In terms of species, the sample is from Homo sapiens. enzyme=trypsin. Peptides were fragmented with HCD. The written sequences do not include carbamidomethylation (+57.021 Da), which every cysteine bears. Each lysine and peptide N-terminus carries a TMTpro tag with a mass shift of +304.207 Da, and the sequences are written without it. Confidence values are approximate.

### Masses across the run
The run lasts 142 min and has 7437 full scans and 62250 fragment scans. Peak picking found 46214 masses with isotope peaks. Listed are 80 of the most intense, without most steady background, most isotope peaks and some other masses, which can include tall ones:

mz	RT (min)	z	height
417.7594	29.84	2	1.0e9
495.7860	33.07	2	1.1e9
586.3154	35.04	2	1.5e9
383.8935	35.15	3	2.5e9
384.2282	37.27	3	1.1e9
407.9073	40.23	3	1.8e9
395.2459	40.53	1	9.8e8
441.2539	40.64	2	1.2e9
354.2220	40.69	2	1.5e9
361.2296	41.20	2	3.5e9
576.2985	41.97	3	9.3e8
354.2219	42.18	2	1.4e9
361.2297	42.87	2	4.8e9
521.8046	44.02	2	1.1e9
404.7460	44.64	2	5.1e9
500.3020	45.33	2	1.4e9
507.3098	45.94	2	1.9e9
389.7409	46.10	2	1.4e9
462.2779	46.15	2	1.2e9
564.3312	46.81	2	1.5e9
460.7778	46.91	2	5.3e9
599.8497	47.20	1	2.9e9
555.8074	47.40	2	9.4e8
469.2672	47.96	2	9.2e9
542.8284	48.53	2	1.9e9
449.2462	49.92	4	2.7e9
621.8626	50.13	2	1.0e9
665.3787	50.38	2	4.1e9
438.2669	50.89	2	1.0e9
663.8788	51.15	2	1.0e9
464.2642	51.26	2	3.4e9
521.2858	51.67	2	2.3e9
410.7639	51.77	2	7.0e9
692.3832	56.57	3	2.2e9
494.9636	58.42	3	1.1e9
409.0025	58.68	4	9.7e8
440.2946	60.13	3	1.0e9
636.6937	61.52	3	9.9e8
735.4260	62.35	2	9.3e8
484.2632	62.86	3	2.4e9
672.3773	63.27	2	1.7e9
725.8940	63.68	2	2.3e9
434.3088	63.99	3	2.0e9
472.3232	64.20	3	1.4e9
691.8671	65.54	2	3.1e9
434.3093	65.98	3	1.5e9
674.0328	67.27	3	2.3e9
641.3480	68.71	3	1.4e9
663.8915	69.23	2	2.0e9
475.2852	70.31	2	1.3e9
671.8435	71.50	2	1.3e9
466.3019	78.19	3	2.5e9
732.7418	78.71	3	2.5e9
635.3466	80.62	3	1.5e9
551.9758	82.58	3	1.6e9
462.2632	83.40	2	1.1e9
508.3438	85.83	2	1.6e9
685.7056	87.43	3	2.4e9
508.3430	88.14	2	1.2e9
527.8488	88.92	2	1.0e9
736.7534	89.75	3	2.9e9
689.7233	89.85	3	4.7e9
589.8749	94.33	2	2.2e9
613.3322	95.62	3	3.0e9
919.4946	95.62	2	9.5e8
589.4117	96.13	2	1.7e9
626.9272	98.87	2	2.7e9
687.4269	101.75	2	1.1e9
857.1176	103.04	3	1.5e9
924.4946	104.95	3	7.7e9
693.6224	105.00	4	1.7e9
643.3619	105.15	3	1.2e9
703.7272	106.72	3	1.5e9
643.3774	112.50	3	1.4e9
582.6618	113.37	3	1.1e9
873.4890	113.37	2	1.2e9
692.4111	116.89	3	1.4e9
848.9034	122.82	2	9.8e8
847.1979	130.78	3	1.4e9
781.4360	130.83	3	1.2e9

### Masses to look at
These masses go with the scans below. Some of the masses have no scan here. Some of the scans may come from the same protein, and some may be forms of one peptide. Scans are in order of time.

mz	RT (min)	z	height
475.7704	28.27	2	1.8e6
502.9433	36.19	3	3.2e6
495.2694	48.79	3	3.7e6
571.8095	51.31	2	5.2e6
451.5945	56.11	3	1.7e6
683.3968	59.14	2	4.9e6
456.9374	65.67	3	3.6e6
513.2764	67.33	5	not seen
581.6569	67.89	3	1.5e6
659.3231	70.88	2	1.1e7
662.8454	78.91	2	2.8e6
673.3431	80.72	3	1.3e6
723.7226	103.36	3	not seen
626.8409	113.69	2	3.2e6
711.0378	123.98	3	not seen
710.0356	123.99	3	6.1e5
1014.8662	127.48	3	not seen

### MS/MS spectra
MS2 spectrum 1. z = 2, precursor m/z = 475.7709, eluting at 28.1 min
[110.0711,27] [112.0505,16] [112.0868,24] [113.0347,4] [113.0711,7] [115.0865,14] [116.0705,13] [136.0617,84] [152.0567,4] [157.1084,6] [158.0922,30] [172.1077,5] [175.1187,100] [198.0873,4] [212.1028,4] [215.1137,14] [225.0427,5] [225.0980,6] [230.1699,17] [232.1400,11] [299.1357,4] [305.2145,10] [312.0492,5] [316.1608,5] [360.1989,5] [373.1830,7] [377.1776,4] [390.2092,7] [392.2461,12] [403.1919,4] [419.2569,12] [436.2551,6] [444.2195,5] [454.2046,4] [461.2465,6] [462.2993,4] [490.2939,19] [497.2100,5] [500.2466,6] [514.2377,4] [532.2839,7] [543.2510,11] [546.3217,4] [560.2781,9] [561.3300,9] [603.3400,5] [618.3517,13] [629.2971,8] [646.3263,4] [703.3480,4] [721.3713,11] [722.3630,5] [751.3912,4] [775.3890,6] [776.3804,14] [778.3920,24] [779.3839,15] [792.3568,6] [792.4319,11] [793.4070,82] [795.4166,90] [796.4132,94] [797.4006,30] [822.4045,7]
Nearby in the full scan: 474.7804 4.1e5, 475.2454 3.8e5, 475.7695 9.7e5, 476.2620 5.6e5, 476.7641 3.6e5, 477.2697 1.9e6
Annotated peaks:
Imm-R-NH3: 112.09
y1-H2O: 157.11
y1-NH3: 158.09
y1: 175.12
y2-NH3: 215.11
y2: 232.14
intact tag: 305.21
y3-NH3: 316.16
y4-NH3: 373.18
y4: 390.21
b1: 419.26
y5-NH3: 444.22
y5: 461.25
a2: 462.30
b2: 490.29
y6: 532.28
b3: 561.33
b4: 618.35
Putative peptide: NAAGTGR [0.99]

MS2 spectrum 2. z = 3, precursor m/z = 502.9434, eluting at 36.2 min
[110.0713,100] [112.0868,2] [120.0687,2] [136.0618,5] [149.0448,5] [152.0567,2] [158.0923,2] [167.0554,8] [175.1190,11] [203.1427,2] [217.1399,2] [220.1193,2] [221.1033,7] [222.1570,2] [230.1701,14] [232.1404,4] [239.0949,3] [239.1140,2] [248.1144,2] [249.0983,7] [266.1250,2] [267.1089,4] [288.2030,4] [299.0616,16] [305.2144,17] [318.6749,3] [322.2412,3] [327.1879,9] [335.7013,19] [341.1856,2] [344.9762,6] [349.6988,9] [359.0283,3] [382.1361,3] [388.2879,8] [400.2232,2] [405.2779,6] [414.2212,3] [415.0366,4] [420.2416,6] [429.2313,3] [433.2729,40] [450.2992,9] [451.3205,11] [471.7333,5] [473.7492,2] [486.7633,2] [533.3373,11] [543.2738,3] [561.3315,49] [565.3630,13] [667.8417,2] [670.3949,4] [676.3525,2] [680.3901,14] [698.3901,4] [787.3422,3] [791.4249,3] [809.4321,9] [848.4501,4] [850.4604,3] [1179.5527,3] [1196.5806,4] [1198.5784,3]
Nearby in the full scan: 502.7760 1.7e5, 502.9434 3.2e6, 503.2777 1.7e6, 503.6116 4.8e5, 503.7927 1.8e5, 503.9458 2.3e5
Annotated peaks:
Imm-H: 110.07
int HE-CO: 239.11
int HE-H2O: 249.10
int QH: 266.13
int HE: 267.11
intact tag: 305.21
b3-NH3^2: 341.19
b3^2: 349.70
int HED: 382.14
a1: 405.28
b4^2: 414.22
b1: 433.27
y1: 451.32
b5^2: 471.73
y5^2: 473.75
a2: 533.34
b2: 561.33
y2: 565.36
a3: 670.39
y3: 680.39
b3: 698.39
y4-H2O: 791.42
y4: 809.43
Putative peptide: QQHEDNK [0.99]

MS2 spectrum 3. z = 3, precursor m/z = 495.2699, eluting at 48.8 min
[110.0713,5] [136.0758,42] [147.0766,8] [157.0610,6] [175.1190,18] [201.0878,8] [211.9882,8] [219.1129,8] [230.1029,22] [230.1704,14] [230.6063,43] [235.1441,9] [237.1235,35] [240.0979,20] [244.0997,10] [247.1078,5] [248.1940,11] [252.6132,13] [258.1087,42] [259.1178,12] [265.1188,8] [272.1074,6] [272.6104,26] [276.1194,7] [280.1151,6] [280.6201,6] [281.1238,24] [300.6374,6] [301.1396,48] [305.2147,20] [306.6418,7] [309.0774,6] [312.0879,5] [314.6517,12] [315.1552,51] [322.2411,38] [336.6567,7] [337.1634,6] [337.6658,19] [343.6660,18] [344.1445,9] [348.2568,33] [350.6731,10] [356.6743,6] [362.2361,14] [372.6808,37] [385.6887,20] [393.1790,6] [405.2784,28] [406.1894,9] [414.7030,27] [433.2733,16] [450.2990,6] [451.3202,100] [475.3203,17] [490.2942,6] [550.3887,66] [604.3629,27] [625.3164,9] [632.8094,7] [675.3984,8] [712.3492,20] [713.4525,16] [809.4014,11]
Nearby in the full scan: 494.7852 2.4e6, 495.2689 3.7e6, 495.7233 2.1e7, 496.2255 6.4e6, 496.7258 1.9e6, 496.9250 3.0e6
Annotated peaks:
Imm-H: 110.07
y1: 175.12
intact tag: 305.21
y9^3: 337.16
y6^2: 356.67
b1: 362.24
b2: 475.32
b3: 604.36
y5: 625.32
b4: 675.40
y6: 712.35
y7: 809.40
Putative peptide: GLEAPSGQQHR [0.90]

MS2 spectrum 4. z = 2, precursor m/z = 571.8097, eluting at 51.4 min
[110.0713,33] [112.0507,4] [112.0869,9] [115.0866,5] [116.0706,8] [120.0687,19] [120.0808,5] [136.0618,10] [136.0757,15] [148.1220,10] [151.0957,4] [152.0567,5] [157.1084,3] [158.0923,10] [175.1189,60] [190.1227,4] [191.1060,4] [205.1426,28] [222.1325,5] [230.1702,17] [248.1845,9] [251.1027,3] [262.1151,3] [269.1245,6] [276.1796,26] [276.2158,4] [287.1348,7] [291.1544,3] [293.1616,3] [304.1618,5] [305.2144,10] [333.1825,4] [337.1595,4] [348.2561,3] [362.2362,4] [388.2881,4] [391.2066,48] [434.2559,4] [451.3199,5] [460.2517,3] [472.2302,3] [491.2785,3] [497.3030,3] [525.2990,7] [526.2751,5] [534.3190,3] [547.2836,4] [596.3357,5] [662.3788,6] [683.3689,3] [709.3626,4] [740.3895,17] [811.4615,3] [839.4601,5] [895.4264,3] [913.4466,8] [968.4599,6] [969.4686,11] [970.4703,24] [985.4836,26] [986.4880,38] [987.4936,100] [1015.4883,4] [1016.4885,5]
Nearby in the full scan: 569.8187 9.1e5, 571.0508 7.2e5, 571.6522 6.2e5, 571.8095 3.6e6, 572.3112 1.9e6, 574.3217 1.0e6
Annotated peaks:
Imm-R-NH3: 112.09
Imm-Y: 136.08
y1-H2O: 157.11
y1-NH3: 158.09
y1: 175.12
y2-NH3: 287.13
y2: 304.16
intact tag: 305.21
b1: 362.24
y4: 460.25
a2: 497.30
b2: 525.30
y5: 547.28
b3: 596.34
b4: 683.37
b5: 740.39
a6: 811.46
b6: 839.46
Putative peptide: GYASGVER [0.99]

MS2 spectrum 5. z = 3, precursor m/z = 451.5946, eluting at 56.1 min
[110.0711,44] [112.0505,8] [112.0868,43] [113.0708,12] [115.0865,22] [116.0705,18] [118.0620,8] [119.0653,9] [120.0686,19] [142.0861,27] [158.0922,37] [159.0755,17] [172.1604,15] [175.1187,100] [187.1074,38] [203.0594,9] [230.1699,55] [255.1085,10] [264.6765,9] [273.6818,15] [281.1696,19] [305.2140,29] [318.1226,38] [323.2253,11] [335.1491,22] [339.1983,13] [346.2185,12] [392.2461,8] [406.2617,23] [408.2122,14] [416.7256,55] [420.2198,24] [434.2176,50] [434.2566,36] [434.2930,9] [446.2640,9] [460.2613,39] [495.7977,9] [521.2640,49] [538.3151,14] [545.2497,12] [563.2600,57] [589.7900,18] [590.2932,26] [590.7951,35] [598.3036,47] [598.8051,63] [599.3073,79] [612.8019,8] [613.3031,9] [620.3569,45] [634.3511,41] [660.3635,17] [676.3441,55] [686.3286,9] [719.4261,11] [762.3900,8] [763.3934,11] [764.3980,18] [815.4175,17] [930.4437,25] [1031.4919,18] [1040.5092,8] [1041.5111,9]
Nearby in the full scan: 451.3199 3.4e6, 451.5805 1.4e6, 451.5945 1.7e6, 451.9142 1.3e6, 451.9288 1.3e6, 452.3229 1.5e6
Annotated peaks: no ion series assigned
Putative peptide: none found

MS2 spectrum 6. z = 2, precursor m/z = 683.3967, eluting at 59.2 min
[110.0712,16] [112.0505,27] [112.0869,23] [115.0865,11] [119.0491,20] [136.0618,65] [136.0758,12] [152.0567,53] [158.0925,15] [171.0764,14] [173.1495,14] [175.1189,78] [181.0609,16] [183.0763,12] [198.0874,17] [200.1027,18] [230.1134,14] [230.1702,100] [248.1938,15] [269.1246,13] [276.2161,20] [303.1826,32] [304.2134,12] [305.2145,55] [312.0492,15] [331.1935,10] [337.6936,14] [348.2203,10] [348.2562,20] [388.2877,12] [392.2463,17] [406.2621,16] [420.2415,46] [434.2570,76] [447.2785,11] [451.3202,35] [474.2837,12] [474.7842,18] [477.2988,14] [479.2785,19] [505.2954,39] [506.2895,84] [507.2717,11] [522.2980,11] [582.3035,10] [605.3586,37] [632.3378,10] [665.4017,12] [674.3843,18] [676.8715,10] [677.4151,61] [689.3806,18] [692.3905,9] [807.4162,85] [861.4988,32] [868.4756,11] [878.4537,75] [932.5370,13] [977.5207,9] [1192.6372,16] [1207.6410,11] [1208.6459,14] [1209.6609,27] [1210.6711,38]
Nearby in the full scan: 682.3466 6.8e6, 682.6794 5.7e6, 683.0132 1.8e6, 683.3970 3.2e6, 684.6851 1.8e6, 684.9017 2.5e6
Annotated peaks:
intact tag: 305.21
a1: 406.26
b1: 434.26
y1: 451.32
a2: 477.30
b2: 505.30
y3: 677.42
b4: 689.38
y5: 861.50
y6: 932.54
Putative peptide: EAPSPEK [0.85]; or other [0.15]

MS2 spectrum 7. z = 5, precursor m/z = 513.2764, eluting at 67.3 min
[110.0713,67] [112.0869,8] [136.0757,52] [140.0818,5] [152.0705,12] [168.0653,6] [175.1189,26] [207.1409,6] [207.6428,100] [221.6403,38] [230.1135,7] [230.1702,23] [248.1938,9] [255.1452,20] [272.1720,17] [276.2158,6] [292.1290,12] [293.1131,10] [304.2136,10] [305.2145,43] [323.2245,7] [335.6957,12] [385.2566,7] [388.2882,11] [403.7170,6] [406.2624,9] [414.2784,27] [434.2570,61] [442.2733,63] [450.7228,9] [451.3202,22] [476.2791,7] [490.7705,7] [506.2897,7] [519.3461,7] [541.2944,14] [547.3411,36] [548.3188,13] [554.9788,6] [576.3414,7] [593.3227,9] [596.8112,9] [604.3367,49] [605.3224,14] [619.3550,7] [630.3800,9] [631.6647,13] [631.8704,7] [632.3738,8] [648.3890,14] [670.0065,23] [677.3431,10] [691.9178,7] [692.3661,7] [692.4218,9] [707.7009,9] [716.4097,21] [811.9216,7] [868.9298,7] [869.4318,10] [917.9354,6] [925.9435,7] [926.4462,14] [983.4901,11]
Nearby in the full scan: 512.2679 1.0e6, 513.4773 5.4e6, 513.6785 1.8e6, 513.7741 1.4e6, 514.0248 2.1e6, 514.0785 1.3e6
Annotated peaks:
Imm-H: 110.07
Imm-R-NH3: 112.09
Imm-Y: 136.08
y1: 175.12
b1^2: 221.64
y2-NH3: 255.15
y2: 272.17
intact tag: 305.21
b3^2: 335.70
y3: 385.26
a1: 414.28
b1: 442.27
b5^2: 450.72
y4: 548.32
y11^3: 554.98
y12^3: 593.32
y5: 619.36
y13^3: 631.66
y14^3: 670.01
y15^3: 707.70
y6: 716.41
Putative peptide: HLDDDEDRKNPAYIPR [0.99]

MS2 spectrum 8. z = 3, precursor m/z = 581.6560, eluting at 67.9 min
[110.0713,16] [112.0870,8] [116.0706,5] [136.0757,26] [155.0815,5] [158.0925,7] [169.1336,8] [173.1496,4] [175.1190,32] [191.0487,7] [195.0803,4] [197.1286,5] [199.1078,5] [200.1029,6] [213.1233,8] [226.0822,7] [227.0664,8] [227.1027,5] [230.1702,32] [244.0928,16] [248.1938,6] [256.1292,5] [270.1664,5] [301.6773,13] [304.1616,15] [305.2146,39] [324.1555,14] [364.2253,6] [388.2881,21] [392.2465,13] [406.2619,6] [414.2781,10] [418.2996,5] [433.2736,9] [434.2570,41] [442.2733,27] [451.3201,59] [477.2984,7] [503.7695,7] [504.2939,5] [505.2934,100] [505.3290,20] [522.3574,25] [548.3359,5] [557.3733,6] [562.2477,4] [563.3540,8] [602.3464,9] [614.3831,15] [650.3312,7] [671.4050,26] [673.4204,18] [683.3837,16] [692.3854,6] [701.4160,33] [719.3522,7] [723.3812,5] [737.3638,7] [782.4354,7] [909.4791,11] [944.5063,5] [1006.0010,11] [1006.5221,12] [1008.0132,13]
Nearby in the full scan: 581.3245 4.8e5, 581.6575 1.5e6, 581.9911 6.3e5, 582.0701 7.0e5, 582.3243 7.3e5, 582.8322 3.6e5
Annotated peaks:
Imm-Y: 136.08
intact tag: 305.21
a1: 406.26
b1: 434.26
y1: 451.32
a2: 477.30
b2: 505.29
b3: 602.35
y2: 614.38
y3: 671.41
a4: 673.42
b4: 701.42
y4-NH3: 782.44
b6: 944.51
Putative peptide: EAPVQDQGYK [0.90]

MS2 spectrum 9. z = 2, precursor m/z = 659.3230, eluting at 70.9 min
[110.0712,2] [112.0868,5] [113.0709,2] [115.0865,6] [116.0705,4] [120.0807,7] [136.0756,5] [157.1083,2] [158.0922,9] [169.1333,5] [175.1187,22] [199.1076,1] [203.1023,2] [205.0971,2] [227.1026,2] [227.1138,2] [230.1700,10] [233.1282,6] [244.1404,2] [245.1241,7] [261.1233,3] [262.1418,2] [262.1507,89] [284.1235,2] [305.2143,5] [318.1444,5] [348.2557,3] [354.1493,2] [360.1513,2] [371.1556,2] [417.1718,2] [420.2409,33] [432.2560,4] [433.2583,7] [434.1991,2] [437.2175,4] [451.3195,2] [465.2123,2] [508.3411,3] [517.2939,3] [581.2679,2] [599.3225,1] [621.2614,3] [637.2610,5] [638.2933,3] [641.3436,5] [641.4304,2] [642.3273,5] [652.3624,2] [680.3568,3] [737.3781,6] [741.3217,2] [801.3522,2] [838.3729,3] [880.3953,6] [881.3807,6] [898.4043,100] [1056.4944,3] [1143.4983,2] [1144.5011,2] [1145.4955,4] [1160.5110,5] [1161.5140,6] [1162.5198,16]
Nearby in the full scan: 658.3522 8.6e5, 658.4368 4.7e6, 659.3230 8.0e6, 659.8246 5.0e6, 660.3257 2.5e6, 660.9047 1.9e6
Annotated peaks:
Imm-R-NH3: 112.09
Imm-F: 120.08
Imm-Y: 136.08
y1-H2O: 157.11
y1-NH3: 158.09
y1: 175.12
int GF: 205.10
int PY-CO: 233.13
y2-H2O: 244.14
y2-NH3: 245.12
int PY: 261.12
y2: 262.15
intact tag: 305.21
int PYG: 318.14
y3-NH3: 360.15
y4-NH3: 417.17
b1: 420.24
y4: 434.20
int PYGF: 465.21
b2: 517.29
y5: 581.27
y6-NH3: 621.26
int PYGFGD: 637.26
y6: 638.29
a3: 652.36
b3: 680.36
b4: 737.38
y7: 801.35
y8-H2O: 880.40
y8-NH3: 881.38
y8: 898.40
b7: 1056.49
Putative peptide: DPYGFGDSR [0.99]

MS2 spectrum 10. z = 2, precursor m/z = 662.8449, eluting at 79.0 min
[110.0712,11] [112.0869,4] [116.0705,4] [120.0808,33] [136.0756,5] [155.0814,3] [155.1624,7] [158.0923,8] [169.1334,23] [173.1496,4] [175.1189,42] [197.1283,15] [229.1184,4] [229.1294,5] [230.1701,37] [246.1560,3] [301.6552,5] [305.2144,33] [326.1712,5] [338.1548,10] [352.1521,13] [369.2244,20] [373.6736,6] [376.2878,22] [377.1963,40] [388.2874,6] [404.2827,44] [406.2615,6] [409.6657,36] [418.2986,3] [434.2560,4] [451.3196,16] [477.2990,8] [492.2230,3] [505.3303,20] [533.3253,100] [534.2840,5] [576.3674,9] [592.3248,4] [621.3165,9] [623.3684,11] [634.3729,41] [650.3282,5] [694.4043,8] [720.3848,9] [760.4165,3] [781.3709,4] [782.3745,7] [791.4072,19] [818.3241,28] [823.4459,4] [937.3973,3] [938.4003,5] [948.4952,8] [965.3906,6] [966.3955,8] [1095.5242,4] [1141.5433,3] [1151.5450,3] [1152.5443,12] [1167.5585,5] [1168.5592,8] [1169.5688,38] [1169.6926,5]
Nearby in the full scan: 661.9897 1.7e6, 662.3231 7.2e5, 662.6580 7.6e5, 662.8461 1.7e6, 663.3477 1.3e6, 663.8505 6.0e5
Annotated peaks:
Imm-R-NH3: 112.09
y1-NH3: 158.09
y1: 175.12
y2-NH3: 229.13
y2: 246.16
intact tag: 305.21
y3: 377.20
y4: 492.22
b2: 534.28
b3: 621.32
b4: 720.38
y7: 791.41
b6: 948.50
Putative peptide: NDSVLDMAR [0.99]

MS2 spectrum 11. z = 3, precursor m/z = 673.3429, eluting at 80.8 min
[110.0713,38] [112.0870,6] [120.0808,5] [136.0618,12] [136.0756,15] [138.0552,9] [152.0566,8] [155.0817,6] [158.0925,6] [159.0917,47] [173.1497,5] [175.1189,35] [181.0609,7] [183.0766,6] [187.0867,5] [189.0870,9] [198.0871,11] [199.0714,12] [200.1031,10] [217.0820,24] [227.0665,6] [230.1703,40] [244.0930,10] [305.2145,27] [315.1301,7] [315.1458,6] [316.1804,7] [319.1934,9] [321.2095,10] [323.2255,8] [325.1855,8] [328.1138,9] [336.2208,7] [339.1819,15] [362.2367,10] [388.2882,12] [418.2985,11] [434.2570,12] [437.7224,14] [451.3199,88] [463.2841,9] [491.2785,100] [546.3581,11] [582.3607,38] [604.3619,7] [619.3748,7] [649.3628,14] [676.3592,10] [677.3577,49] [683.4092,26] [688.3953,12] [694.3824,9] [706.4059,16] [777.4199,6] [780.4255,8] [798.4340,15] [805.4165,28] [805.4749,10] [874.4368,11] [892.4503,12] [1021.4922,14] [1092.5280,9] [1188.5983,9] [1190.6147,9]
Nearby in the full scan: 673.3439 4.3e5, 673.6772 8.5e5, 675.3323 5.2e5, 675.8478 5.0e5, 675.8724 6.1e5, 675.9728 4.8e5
Annotated peaks:
Imm-W: 159.09
int SE-CO: 189.09
int SE-H2O: 199.07
int AQ: 200.10
int SE: 217.08
int QD: 244.09
intact tag: 305.21
int AQD: 315.13
int WQ: 315.15
b1: 362.24
y1: 451.32
a2: 463.28
b2: 491.28
y2: 582.36
a3: 649.36
b3: 677.36
y3: 683.41
a4: 777.42
y4-H2O: 780.43
y4: 798.43
b4: 805.42
b5-H2O: 874.44
b5: 892.45
b6: 1021.49
b7: 1092.53
Putative peptide: GEWQSEAQDTMK [0.99]

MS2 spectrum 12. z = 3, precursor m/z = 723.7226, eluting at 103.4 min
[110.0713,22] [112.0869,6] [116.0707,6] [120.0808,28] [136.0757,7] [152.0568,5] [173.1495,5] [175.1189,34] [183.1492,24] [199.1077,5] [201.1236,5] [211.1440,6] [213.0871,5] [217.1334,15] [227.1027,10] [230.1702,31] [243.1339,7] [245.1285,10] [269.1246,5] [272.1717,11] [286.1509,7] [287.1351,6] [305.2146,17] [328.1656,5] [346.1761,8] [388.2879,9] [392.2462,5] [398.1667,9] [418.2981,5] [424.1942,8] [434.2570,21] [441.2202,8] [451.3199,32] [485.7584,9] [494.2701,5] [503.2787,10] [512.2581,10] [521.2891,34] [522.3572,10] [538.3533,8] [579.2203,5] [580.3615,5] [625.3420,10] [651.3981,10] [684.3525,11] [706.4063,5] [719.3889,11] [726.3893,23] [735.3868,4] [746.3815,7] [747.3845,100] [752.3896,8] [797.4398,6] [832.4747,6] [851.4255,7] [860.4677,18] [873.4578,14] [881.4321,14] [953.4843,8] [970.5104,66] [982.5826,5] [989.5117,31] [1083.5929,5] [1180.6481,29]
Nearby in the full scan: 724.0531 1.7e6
Annotated peaks:
Imm-H: 110.07
Imm-R-NH3: 112.09
Imm-F: 120.08
y1: 175.12
int PL-CO: 183.15
int PE-CO: 199.11
int PL: 211.14
int PF-CO: 217.13
int PE: 227.10
int EI: 243.13
int PF: 245.13
y2-H2O: 286.15
y2-NH3: 287.14
intact tag: 305.21
int PFT-H2O: 328.17
int PFT: 346.18
y3-NH3: 424.19
b1: 434.26
y3: 441.22
y8^2: 485.76
b2-H2O: 503.28
y4: 512.26
b2: 521.29
y5: 625.34
a4: 719.39
y6: 726.39
b4: 747.38
a5: 832.47
b5: 860.47
y7: 873.46
y8-NH3: 953.48
y8: 970.51
b6: 989.51
y9: 1083.59
y10: 1180.65
Putative peptide: ESPEIEPLPFTLAHER [0.99]

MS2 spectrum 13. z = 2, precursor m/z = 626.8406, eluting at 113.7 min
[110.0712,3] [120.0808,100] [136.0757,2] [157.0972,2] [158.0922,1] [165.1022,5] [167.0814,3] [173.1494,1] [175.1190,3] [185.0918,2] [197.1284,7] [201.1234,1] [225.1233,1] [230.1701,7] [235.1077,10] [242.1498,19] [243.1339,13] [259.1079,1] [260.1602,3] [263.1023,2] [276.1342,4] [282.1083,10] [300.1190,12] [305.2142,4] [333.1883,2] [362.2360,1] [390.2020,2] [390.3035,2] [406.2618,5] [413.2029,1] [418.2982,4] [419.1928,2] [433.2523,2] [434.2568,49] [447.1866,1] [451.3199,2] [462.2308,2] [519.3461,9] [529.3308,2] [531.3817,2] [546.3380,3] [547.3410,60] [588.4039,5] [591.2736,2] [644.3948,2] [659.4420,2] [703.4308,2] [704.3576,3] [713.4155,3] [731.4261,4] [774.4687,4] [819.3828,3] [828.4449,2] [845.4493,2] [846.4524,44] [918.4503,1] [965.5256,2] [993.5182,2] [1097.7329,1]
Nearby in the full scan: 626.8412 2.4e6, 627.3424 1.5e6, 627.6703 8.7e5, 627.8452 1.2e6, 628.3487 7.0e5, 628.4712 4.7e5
Annotated peaks:
Imm-F: 120.08
int PS-CO: 157.10
int PS-H2O: 167.08
int PS: 185.09
int DF-CO: 235.11
y2-H2O: 242.15
y2-NH3: 243.13
y2: 260.16
int DF: 263.10
int FQ: 276.13
int PSD-H2O: 282.11
int PSD: 300.12
intact tag: 305.21
y3-NH3: 390.20
a1: 406.26
int LPSD: 413.20
b1: 434.26
int PSDF: 447.19
a2: 519.35
b2-H2O: 529.33
b2: 547.34
y5-H2O: 591.27
b3: 644.39
a4: 703.43
b4-H2O: 713.42
b4: 731.43
b5-H2O: 828.44
b5: 846.45
a6: 965.53
b6: 993.52
Putative peptide: ELPSDFQL [0.98]
Apparently also in the isolation window: ILGADTSVDLEETGR (3+), giving y1 175.12, y3 333.19, y4 462.23, b2 531.38, b3 588.40, b4 659.44, y6 704.36, b5 774.47, y7 819.38, y8 918.45

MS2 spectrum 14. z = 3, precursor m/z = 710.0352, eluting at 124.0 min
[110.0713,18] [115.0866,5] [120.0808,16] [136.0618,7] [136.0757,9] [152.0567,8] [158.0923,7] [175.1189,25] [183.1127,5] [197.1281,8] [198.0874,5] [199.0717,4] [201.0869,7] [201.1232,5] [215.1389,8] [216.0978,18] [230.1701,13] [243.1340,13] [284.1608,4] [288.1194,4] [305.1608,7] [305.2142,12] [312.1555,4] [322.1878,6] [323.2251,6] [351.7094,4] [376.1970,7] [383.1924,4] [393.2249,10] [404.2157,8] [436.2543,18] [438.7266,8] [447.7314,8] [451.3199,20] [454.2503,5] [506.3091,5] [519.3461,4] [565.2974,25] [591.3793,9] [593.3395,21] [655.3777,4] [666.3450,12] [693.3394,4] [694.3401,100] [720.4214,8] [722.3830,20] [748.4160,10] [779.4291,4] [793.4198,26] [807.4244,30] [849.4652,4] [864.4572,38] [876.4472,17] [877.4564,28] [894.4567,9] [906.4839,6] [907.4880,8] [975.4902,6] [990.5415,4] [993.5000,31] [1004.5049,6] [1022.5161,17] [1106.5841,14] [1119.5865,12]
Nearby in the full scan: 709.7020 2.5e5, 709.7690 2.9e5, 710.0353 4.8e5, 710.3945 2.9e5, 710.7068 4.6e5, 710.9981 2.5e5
Annotated peaks:
Imm-F: 120.08
y1-NH3: 158.09
y1: 175.12
int IS-H2O: 183.11
int SQ-H2O: 198.09
int EA: 201.09
int IS: 201.12
int EI-CO: 215.14
int SQ: 216.10
int EI: 243.13
int AES: 288.12
y2-NH3: 305.16
intact tag: 305.21
y2: 322.19
y3-NH3: 376.20
y3: 393.22
b1: 436.25
y4: 506.31
b2: 565.30
y5: 593.34
a3: 666.35
b3: 694.34
y6: 722.38
a4: 779.43
y7: 793.42
b4: 807.42
y8: 864.46
b5-H2O: 876.45
b5: 894.46
y9-H2O: 975.49
y9: 993.50
b6-H2O: 1004.50
b6: 1022.52
y10: 1106.58
Putative peptide: MEEISQLEAAESIAFR [0.99]
Apparently also in the isolation window: TLNDELEIIEGM(ox)K (3+), giving y1 451.32, b2 519.35, y3 655.38, b4 748.42, b5 877.46, b6 990.54, b7 1119.59

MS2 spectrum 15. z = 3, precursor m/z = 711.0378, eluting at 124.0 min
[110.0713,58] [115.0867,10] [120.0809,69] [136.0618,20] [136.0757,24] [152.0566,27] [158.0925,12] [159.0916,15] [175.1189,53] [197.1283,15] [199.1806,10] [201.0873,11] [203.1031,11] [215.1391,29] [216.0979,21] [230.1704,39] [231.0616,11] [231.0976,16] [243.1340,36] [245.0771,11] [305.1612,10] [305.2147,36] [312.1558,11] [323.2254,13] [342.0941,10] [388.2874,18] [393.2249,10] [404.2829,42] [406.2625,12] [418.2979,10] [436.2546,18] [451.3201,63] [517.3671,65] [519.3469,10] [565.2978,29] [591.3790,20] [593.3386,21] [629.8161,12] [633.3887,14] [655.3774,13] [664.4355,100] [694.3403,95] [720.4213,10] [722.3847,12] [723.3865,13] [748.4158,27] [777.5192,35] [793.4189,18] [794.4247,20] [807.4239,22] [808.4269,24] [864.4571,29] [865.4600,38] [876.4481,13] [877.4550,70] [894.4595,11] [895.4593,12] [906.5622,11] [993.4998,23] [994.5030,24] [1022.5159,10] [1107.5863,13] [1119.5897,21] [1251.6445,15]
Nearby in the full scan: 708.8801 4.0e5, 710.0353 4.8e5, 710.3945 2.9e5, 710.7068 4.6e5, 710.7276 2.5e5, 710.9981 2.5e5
Annotated peaks:
Imm-F: 120.08
y1-NH3: 158.09
y1: 175.12
y2-NH3: 305.16
intact tag: 305.21
y3: 393.22
b1: 436.25
b2: 565.30
y5: 593.34
b3: 694.34
y6: 722.38
y6 13C: 723.39
y7: 793.42
y7 13C: 794.42
b4: 807.42
b4 13C: 808.43
y8: 864.46
y8 13C: 865.46
b5-H2O: 876.45
b5-H2O 13C: 877.46
b5: 894.46
b5 13C: 895.46
y9: 993.50
y9 13C: 994.50
b6: 1022.52
Putative peptide: MEEISQLEAAESIAFR via the M+3 peak [0.99]

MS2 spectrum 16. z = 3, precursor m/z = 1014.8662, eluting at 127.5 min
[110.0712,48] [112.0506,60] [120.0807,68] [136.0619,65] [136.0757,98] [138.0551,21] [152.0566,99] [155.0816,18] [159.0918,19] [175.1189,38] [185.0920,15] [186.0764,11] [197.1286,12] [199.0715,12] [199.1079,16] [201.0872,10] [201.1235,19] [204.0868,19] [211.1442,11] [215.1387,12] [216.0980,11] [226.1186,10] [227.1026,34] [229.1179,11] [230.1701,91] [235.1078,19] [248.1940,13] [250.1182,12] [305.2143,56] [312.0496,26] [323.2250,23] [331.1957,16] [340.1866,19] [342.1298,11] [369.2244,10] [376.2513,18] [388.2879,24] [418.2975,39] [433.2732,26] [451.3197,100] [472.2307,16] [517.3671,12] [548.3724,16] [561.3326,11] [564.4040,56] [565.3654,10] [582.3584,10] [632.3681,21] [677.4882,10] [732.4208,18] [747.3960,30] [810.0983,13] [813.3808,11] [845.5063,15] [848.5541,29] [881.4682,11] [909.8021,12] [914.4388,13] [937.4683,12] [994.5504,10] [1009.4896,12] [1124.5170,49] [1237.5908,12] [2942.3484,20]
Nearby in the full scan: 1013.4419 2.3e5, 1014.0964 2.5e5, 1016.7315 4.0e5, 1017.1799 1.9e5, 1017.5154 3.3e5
Annotated peaks:
Imm-F: 120.08
intact tag: 305.21
int LPE: 340.19
b1: 433.27
y1: 451.32
b2: 561.33
y2: 564.40
b3: 632.37
y3: 677.49
b4: 747.40
y5: 848.55
b6: 1009.49
b7: 1124.52
b8: 1237.59
Putative peptide: QQADFDDLCNLPELTEGNLLK via the M+1 peak [0.95]

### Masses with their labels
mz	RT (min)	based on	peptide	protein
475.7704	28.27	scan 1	NAAGTGR	CASC3
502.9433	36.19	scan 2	QQHEDNK	MYO9B
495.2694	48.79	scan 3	GLEAPSGQQHR	MYO9B
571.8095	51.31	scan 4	GYASGVER	MYO9B
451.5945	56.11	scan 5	unassigned	-
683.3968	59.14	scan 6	EAPSPEK	MYO9B
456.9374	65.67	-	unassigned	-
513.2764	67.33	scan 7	HLDDDEDRKNPAYIPR	CASC3
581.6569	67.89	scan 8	EAPVQDQGYK	-
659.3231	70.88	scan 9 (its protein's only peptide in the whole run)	DPYGFGDSR	NCOA5 (rests on one peptide)
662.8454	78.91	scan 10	NDSVLDMAR	BIRC6
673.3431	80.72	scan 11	GEWQSEAQDTMK	GABBR1
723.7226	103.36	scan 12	ESPEIEPLPFTLAHER	BIRC6
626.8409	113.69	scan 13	ELPSDFQL	BIRC6
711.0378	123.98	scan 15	MEEISQLEAAESIAFR via the M+3 peak	MYO9B
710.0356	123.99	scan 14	MEEISQLEAAESIAFR	MYO9B
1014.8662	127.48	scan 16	QQADFDDLCNLPELTEGNLLK via the M+1 peak	MYO9B

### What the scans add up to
- Scans 1 and 7: 2 peptides of Protein CASC3 (CASC3, O15234). These scans cover residues 169-184 and 300-306 of its 703 residues.
- Scans 2, 3, 4, 6, 14, 15 and 16: 6 peptides of Unconventional myosin-IXb (MYO9B, Q13459). These scans cover residues 144-164, 263-270, 613-619, 1119-1125, 1455-1465 and 1892-1907 of its 2157 residues.
- Scans 10, 12 and 13: 3 peptides of Dual E2 ubiquitin-conjugating enzyme/E3 ubiquitin-protein ligase BIRC6 (BIRC6, Q9NR09). These scans cover residues 2312-2327, 4379-4387 and 4850-4857 of its 4857 residues.